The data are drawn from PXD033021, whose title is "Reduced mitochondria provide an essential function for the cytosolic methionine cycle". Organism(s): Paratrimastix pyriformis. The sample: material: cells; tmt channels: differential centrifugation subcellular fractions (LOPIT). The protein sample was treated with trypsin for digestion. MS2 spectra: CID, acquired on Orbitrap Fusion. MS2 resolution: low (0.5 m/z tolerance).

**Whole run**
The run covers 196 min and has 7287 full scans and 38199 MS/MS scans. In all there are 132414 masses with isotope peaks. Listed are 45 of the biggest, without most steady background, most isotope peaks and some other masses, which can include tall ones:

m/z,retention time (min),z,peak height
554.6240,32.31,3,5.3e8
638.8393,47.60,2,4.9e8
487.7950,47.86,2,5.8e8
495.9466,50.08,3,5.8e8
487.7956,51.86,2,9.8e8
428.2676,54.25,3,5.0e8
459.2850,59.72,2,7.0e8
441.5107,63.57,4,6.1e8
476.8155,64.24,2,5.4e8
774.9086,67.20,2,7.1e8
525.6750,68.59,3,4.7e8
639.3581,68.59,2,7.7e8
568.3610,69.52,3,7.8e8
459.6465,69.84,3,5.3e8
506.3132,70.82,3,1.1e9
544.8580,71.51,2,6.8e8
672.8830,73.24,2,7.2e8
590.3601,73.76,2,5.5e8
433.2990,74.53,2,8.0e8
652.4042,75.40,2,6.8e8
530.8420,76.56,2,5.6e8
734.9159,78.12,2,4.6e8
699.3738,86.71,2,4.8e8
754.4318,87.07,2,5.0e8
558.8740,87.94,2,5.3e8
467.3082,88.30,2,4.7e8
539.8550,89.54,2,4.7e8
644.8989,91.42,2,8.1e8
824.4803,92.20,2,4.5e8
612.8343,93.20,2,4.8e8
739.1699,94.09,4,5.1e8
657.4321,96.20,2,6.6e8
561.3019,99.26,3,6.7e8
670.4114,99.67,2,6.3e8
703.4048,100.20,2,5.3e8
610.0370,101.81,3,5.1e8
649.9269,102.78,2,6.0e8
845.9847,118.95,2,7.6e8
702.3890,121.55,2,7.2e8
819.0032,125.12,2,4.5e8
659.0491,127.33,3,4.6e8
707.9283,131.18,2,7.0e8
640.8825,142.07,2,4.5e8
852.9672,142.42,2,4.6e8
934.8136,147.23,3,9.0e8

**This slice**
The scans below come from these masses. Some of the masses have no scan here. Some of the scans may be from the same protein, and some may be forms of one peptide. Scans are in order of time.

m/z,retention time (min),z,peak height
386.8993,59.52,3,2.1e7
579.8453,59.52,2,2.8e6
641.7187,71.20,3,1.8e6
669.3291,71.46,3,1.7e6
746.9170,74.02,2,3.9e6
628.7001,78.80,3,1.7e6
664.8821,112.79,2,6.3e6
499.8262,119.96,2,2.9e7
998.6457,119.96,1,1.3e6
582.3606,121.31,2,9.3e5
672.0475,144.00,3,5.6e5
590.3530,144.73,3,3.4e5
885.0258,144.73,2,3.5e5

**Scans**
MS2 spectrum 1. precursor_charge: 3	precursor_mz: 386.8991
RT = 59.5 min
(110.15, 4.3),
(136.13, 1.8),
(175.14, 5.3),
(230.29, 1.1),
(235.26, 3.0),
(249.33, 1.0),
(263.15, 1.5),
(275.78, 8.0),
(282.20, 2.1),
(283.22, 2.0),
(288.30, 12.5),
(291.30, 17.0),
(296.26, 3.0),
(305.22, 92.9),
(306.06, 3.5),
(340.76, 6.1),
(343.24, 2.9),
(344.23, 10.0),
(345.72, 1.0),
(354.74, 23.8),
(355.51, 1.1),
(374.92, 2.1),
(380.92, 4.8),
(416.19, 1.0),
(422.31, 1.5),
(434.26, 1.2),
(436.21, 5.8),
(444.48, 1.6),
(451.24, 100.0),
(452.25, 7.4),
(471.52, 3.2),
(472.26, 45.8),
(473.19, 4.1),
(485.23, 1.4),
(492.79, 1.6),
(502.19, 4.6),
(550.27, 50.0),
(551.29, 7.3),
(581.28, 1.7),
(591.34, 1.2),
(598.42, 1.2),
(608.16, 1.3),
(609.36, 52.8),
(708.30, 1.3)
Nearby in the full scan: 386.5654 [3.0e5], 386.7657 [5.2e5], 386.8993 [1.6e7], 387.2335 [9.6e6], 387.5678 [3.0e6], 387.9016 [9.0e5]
Peak annotations: 175.14 y1 | 288.30 y2 | 451.24 y3 | 550.27 y4 | 275.78 y4++ | 344.23 y5++ | 343.24 b1 | 472.26 b2 | 609.36 b3 | 305.22 b3++ | 354.74 b4++ | 436.21 b5++ | 380.92 precursor-H2O+++ | 110.15 immonium H | 452.25 y3 M+1 | 473.19 b2 M+1 | 551.29 y4 M+1
Leading candidate: (tmt)-LEHVYIR (very strong)
From: Small nuclear ribonucleoprotein Sm D3 (PAPYR_3121, A0ABQ8UPX6)

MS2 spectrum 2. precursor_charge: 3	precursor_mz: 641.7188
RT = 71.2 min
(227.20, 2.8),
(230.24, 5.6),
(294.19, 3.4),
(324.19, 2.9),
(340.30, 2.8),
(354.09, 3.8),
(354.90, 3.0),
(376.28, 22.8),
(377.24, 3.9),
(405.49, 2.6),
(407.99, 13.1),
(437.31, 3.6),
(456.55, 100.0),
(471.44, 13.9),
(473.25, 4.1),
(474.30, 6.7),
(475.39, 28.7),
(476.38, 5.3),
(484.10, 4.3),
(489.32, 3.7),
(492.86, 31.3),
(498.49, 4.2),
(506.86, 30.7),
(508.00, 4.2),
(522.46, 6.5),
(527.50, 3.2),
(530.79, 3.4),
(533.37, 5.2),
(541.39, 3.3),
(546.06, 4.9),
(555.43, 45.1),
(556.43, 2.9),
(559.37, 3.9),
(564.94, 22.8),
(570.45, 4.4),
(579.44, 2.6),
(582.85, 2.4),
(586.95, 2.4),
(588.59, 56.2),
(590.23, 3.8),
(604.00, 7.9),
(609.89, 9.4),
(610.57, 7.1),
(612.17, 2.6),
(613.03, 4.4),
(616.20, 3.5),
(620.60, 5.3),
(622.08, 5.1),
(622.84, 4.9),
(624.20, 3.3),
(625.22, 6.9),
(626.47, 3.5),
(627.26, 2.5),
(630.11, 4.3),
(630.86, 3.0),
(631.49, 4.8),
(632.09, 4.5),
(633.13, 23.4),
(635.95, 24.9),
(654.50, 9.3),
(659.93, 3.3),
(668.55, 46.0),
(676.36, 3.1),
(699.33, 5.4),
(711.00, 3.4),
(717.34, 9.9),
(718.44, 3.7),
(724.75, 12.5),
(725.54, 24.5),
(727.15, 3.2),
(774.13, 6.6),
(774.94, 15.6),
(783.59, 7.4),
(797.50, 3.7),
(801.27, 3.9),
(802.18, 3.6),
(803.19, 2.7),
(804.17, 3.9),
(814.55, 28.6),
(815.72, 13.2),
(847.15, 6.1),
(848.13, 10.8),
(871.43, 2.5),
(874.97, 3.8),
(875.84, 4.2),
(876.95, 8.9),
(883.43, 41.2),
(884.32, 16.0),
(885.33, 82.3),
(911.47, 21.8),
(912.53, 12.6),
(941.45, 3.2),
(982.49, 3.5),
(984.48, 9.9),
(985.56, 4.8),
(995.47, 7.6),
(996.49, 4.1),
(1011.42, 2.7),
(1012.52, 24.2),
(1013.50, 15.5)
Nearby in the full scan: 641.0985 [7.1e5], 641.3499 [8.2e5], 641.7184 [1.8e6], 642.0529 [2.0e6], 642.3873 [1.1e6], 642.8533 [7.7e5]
Peak annotations: 376.28 y1 | 475.39 y2 | 588.59 y3 | 717.34 y4 | 814.55 y5 | 407.99 y5++ | 911.47 y6 | 456.55 y6++ | 471.44 b7++ | 1012.52 b8 | 506.86 b8++ | 555.43 b9++ | 668.55 b11++ | 724.75 b12++ | 774.94 b13++ | 559.37 a3 | 635.95 precursor-H2O+++ | 377.24 y1 M+1 | 476.38 y2 M+1 | 718.44 y4 M+1 | 815.72 y5 M+1 | 912.53 y6 M+1 | 1013.50 b8 M+1
Leading candidate: (tmt)-SNRPLGSAPPEIVK(tmt) (very strong)
From: Uncharacterized protein (PAPYR_642, A0ABQ8V0N6)

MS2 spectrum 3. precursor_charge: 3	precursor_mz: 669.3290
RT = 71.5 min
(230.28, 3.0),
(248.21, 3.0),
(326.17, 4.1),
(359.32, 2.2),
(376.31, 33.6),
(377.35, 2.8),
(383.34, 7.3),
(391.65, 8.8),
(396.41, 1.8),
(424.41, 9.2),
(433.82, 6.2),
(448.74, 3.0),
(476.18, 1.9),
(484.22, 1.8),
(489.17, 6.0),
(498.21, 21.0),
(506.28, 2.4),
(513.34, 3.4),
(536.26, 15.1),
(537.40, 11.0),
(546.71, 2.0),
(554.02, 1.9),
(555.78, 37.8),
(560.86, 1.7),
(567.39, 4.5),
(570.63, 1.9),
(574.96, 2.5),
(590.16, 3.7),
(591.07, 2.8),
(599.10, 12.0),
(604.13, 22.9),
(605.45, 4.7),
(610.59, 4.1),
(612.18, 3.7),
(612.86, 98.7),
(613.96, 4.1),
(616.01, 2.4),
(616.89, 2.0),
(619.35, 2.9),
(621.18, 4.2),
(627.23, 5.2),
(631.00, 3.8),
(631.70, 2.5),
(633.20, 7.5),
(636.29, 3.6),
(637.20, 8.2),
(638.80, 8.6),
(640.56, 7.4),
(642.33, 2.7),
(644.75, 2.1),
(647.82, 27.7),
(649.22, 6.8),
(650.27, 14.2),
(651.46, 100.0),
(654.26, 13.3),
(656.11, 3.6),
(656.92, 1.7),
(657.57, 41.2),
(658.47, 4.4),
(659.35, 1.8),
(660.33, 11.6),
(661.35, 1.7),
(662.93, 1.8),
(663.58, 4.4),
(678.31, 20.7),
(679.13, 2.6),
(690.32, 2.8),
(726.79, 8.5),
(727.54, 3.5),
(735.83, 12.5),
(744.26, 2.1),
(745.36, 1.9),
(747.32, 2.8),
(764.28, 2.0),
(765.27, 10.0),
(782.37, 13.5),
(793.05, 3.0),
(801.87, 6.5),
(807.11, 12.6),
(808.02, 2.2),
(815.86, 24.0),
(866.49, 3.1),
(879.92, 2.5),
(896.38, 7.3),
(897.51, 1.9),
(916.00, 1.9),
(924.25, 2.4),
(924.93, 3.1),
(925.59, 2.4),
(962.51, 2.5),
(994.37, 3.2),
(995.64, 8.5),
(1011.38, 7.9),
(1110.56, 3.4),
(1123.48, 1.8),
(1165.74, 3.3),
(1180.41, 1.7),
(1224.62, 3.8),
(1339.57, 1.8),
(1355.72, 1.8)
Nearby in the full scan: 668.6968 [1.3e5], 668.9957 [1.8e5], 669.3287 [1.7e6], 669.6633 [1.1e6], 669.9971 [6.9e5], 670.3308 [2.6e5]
Peak annotations: 376.31 y1 | 536.26 y2 | 651.46 y3 | 782.37 y4 | 391.65 y4++ | 896.38 y5 | 1011.38 y6 | 506.28 y6++ | 424.41 b2 | 650.27 b4 | 866.49 b6 | 433.82 b6++ | 995.64 b7 | 498.21 b7++ | 1110.56 b8 | 555.78 b8++ | 1224.62 b9 | 612.86 b9++ | 1355.72 b10 | 678.31 b10++ | 815.86 b12++ | 359.32 y1-NH3 | 604.13 b9-H2O++ | 807.11 b12-H2O++ | 765.27 b5 or y4-NH3 | 377.35 y1 M+1 | 897.51 y5 M+1
Leading candidate: (tmt)-GHLLDTEDNMN(deam)C(cam)K(tmt) (very strong)
From: Small nuclear ribonucleoprotein Sm D3 (PAPYR_3121, A0ABQ8UPX6)

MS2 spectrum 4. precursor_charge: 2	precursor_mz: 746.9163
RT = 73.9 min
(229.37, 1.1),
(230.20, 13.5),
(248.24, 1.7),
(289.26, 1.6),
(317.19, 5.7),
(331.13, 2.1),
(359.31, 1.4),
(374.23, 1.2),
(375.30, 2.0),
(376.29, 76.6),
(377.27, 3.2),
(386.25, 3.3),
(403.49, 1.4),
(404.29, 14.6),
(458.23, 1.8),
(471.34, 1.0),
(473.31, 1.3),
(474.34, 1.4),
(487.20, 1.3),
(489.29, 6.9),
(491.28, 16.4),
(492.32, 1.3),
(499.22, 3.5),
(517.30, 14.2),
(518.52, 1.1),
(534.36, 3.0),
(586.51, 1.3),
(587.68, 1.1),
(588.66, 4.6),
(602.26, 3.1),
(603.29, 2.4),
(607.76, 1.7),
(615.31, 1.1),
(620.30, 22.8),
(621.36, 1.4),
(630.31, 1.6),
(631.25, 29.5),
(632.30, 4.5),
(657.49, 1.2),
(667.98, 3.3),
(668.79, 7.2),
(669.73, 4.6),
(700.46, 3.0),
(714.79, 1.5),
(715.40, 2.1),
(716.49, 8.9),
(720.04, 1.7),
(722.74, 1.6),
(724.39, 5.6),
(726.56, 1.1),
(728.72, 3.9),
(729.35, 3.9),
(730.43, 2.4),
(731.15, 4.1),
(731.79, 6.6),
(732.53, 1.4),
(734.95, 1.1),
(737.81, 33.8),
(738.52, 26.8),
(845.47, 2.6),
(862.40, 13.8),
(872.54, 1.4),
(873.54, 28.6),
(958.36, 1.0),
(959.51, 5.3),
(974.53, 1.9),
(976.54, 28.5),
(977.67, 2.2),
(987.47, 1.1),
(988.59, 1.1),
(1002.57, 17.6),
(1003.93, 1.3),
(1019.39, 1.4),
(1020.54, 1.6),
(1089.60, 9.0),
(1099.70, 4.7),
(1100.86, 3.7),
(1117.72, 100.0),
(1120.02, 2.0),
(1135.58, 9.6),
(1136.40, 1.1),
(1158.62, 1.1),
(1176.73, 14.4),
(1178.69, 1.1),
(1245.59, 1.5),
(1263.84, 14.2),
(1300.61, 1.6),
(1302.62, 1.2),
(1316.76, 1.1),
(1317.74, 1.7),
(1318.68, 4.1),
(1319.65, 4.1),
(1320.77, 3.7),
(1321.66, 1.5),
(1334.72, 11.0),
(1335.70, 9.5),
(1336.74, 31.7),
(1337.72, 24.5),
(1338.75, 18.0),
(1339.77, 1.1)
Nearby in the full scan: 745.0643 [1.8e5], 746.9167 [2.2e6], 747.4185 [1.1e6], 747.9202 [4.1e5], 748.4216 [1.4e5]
Peak annotations: 491.28 y2 | 620.30 y3 | 862.40 y5 | 976.54 y6 | 1089.60 y7 | 1176.73 y8 | 317.19 b1 | 404.29 b2 | 517.30 b3 | 631.25 b4 | 873.54 b6 | 1002.57 b7 | 1117.72 b8 | 602.26 y3-H2O | 959.51 y6-NH3 | 386.25 b2-H2O | 499.22 b3-H2O | 1099.70 b8-H2O | 489.29 a3 | 716.49 a5 | 376.29 y1 or a2 | 737.81 precursor-H2O++ | 492.32 y2 M+1 | 621.36 y3 M+1 | 632.30 b4 M+1 | 977.67 y6 M+1 | 1100.86 b8-H2O M+1
Leading candidate: (tmt)-SSINLEEDK(tmt) (very strong)
From: Prefoldin subunit 4 (PAPYR_5863, A0ABQ8UJ83)

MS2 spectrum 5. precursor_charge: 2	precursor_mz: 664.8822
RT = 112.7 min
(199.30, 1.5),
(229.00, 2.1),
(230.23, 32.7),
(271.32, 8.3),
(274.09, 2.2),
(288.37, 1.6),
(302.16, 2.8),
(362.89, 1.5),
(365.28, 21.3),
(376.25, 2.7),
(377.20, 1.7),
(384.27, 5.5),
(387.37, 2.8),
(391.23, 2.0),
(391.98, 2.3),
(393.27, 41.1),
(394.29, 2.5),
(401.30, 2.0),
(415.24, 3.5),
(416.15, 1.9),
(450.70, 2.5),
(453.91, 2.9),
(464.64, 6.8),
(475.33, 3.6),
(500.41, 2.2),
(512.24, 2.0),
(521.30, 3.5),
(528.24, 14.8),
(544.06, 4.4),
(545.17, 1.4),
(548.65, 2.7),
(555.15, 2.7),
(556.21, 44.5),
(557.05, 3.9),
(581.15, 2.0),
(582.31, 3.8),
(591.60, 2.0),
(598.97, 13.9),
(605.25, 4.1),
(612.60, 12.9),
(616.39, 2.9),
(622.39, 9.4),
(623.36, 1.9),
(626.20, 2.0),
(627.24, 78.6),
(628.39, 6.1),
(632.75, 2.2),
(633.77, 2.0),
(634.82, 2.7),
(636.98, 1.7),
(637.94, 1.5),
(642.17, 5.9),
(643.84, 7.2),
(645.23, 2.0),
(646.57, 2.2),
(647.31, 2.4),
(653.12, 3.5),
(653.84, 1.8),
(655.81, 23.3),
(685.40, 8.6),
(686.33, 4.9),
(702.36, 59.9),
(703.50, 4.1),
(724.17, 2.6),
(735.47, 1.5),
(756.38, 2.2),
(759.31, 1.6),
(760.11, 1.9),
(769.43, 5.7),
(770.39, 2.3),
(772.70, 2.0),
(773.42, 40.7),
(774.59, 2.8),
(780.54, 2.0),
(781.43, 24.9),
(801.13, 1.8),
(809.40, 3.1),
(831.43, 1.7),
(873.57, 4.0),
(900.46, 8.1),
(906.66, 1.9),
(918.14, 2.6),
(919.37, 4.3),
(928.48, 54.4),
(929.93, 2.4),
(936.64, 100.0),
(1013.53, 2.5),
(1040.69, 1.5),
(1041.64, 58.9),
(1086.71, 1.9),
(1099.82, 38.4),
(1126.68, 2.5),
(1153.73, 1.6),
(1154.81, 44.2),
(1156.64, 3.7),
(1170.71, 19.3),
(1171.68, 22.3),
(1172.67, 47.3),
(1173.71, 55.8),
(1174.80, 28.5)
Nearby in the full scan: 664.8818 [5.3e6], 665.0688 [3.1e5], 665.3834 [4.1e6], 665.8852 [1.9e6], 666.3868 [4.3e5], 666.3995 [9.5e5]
Peak annotations: 605.25 y5 | 702.36 y6 | 773.42 y7 | 936.64 y8 | 393.27 b1 | 556.21 b2 | 627.24 b3 | 781.43 b5 | 928.48 b6 | 1041.64 b7 | 1154.81 b8 | 271.32 y2-NH3 | 384.27 y3-NH3 | 685.40 y6-NH3 | 756.38 y7-NH3 | 365.28 a1 | 528.24 a2 | 900.46 a6 | 1013.53 a7 | 1126.68 a8 | 655.81 precursor-H2O++ | 394.29 b1 M+1 | 557.05 b2 M+1 | 628.39 b3 M+1 | 686.33 y6-NH3 M+1 | 703.50 y6 M+1 | 774.59 y7 M+1
Leading candidate: (tmt)-YYAPGFLLR (very strong)
From: Uridine kinase (PAPYR_9417, A0ABQ8UFN3)

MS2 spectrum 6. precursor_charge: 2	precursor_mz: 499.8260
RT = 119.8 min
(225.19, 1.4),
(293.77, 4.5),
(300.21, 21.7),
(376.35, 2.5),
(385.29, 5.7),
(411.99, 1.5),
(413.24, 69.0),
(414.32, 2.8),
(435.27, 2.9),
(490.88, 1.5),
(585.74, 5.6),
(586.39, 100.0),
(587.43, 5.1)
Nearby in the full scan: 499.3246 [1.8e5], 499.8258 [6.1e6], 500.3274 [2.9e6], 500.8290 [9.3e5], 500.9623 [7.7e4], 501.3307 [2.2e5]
Peak annotations: 376.35 y1 | 586.39 y3 | 435.27 y6++ | 300.21 b3 | 413.24 b4 | 225.19 b2-H2O | 385.29 a4 | 414.32 b4 M+1 | 587.43 y3 M+1
Leading candidate: (ac)-SIGIPIK(tmt) (very strong)
From: Small nuclear ribonucleoprotein Sm D3 (PAPYR_3121, A0ABQ8UPX6)

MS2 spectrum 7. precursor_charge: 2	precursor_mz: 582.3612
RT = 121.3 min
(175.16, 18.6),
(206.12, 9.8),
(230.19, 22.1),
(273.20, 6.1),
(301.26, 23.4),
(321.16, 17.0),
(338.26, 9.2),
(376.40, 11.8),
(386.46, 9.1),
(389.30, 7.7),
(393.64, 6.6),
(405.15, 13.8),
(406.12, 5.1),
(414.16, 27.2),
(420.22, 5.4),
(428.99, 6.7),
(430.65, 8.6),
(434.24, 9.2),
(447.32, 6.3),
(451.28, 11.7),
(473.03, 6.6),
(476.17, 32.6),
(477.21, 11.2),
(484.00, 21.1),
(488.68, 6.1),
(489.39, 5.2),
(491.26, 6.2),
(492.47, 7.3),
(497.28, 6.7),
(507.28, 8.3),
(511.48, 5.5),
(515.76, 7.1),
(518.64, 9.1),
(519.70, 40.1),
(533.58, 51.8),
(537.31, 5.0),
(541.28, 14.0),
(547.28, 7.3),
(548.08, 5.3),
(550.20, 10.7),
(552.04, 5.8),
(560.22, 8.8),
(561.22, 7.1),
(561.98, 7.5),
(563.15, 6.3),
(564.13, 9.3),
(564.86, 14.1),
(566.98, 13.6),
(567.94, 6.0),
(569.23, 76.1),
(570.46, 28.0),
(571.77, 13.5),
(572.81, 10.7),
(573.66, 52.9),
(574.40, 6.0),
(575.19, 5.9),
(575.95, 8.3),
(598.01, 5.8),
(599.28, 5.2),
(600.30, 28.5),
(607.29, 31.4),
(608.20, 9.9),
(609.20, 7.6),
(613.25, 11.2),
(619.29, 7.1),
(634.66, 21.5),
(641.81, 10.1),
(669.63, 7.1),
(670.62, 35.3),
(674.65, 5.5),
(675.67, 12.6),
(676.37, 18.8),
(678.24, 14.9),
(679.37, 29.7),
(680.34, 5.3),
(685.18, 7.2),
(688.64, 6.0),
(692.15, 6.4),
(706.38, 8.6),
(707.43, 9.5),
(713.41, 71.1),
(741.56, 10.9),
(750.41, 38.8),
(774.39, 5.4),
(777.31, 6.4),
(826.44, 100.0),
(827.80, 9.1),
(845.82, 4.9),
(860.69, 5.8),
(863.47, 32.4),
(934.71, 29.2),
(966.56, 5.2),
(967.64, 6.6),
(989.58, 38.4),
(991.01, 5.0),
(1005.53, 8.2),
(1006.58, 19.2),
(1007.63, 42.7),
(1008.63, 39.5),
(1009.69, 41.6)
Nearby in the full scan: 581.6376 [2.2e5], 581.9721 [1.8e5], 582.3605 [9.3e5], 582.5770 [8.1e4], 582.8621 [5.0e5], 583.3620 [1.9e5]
Peak annotations: 175.16 y1 | 338.26 y2 | 451.28 y3 | 750.41 y5 | 863.47 y6 | 301.26 b1 | 414.16 b2 | 600.30 b3 | 713.41 b4 | 826.44 b5 | 989.58 b6 | 321.16 y2-NH3 | 434.24 y3-NH3 | 547.28 y4-NH3 | 273.20 a1 | 573.66 precursor-H2O++
Leading candidate: (tmt)-AIWLLYR (very strong)
From: RRM domain-containing protein (PAPYR_166, A0ABQ8V1I8)

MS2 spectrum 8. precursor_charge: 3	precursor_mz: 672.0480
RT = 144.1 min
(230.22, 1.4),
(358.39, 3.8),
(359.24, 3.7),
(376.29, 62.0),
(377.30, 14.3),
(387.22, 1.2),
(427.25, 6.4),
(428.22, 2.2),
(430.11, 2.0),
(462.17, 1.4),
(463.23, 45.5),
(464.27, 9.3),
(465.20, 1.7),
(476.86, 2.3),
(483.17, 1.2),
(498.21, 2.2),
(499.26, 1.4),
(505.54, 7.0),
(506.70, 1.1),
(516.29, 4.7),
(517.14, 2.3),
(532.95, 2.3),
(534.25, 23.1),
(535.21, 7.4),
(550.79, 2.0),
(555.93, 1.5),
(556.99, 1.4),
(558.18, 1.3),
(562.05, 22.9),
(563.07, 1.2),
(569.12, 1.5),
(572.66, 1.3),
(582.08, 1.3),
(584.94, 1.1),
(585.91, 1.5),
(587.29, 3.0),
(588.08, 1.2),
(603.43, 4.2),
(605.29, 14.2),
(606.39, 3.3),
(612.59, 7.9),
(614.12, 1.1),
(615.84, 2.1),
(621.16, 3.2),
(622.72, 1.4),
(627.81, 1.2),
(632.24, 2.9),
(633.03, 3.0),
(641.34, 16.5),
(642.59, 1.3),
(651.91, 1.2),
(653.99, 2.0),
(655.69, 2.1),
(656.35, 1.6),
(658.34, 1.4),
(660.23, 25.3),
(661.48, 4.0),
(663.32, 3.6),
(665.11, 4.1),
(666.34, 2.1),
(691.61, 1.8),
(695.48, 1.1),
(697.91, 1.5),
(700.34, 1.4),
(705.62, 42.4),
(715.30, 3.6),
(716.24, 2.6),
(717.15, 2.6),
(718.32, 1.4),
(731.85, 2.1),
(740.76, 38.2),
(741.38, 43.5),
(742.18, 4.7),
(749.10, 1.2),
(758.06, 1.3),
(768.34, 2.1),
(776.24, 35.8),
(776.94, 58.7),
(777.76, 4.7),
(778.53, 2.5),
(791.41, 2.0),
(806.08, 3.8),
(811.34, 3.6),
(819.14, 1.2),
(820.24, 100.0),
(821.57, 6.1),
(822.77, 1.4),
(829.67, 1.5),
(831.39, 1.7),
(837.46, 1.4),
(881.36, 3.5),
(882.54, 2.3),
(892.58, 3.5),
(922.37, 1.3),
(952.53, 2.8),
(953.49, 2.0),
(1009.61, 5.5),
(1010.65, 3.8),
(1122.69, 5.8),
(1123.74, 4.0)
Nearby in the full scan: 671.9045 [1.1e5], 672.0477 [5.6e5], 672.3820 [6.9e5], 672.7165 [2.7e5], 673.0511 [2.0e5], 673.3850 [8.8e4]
Peak annotations: 376.29 y1 | 463.23 y2 | 534.25 y3 | 605.29 y4 | 791.41 y6 | 892.58 y7 | 768.34 b4 | 881.36 b5 | 952.53 b6 | 1009.61 b7 | 1122.69 b8 | 562.05 b8++ | 705.62 b11++ | 741.38 b12++ | 776.24 b13++ | 820.24 b14++ | 516.29 y3-H2O | 587.29 y4-H2O | 377.30 y1 M+1 | 535.21 y3 M+1 | 606.39 y4 M+1 | 882.54 b5 M+1 | 953.49 b6 M+1 | 1010.65 b7 M+1 | 1123.74 b8 M+1
Leading candidate: (tmt)-YVEFLAGITDAAASK(tmt) (very strong)
From: RRM domain-containing protein (PAPYR_166, A0ABQ8V1I8)

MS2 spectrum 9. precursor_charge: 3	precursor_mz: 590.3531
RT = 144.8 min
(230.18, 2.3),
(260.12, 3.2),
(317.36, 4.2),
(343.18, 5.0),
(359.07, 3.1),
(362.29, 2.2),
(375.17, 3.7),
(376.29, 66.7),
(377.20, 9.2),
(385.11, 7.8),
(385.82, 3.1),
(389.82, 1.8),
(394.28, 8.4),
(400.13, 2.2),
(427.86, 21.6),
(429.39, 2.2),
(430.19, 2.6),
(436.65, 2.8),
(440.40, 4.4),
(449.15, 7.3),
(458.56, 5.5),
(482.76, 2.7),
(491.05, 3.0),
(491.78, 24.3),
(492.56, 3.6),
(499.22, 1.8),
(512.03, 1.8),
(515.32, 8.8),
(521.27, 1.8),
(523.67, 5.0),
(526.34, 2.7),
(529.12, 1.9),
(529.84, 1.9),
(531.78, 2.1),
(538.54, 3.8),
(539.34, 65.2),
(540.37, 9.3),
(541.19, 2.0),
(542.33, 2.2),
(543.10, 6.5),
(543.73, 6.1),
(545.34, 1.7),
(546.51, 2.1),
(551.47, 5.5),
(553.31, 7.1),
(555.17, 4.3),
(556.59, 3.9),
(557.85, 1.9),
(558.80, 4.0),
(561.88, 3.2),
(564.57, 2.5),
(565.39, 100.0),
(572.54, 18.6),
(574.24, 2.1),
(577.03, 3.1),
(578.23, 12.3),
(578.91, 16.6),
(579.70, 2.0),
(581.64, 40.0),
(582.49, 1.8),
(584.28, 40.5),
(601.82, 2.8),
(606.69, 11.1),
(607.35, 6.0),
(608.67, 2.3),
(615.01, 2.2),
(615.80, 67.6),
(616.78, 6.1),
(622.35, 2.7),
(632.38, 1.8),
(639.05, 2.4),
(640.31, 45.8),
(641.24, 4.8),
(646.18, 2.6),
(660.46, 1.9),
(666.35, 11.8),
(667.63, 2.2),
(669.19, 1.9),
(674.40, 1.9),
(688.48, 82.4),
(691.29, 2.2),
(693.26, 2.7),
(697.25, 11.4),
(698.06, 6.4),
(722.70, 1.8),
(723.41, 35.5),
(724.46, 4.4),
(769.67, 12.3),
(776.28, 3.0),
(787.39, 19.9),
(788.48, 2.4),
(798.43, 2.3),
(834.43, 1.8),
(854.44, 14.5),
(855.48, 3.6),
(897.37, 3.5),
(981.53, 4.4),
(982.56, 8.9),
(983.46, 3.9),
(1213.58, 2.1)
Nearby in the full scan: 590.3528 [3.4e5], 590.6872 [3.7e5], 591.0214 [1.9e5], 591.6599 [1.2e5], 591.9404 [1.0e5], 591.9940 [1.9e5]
Peak annotations: 376.29 y1 | 539.34 y2 | 640.31 y3 | 787.39 y4 | 394.28 y4++ | 523.67 y6++ | 343.18 b1 | 553.31 b3 | 666.35 b4 | 723.41 b5 | 854.44 b6 | 427.86 b6++ | 982.56 b7 | 491.78 b7++ | 565.39 b8++ | 615.80 b9++ | 697.25 b10++ | 622.35 y3-H2O | 606.69 b9-H2O++ | 688.48 b10-H2O++ | 584.28 precursor-H2O+++ | 377.20 y1 M+1 | 540.37 y2 M+1 | 641.24 y3 M+1 | 724.46 b5 M+1 | 788.48 y4 M+1 | 855.48 b6 M+1 | 983.46 b7 M+1
Leading candidate: (tmt)-IPLLGMQFTYK(tmt) (very strong)
From: RRM domain-containing protein (PAPYR_166, A0ABQ8V1I8)

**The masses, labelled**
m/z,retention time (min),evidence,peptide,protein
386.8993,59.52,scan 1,(tmt)-LEHVYIR,Small nuclear ribonucleoprotein Sm D3 (A0ABQ8UPX6)
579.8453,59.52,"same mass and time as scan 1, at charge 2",(tmt)-LEHVYIR,Small nuclear ribonucleoprotein Sm D3 (A0ABQ8UPX6)
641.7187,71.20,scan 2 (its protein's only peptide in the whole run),(tmt)-SNRPLGSAPPEIVK(tmt),Uncharacterized protein (A0ABQ8V0N6) (rests on one peptide)
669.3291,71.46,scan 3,(tmt)-GHLLDTEDNMN(deam)C(cam)K(tmt),Small nuclear ribonucleoprotein Sm D3 (A0ABQ8UPX6)
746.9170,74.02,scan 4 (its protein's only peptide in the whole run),(tmt)-SSINLEEDK(tmt),Prefoldin subunit 4 (A0ABQ8UJ83) (rests on one peptide)
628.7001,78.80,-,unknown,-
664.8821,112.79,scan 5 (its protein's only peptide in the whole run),(tmt)-YYAPGFLLR,Uridine kinase (A0ABQ8UFN3) (rests on one peptide)
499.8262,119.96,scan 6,(ac)-SIGIPIK(tmt),Small nuclear ribonucleoprotein Sm D3 (A0ABQ8UPX6)
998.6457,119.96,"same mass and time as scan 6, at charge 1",(ac)-SIGIPIK(tmt),Small nuclear ribonucleoprotein Sm D3 (A0ABQ8UPX6)
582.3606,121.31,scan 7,(tmt)-AIWLLYR,RRM domain-containing protein (A0ABQ8V1I8)
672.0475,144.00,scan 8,(tmt)-YVEFLAGITDAAASK(tmt),RRM domain-containing protein (A0ABQ8V1I8)
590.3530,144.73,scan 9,(tmt)-IPLLGMQFTYK(tmt),RRM domain-containing protein (A0ABQ8V1I8)
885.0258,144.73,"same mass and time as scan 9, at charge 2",(tmt)-IPLLGMQFTYK(tmt),RRM domain-containing protein (A0ABQ8V1I8)

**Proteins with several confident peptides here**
- Scans 1, 3 and 6: 3 peptides of Small nuclear ribonucleoprotein Sm D3 (PAPYR_3121, A0ABQ8UPX6). These scans cover residues 2-8, 30-42 and 58-64 of its 128 residues.
- Scans 7, 8 and 9: 3 peptides of RRM domain-containing protein (PAPYR_166, A0ABQ8V1I8). These scans cover residues 133-143, 284-290 and 298-312 of its 1130 residues.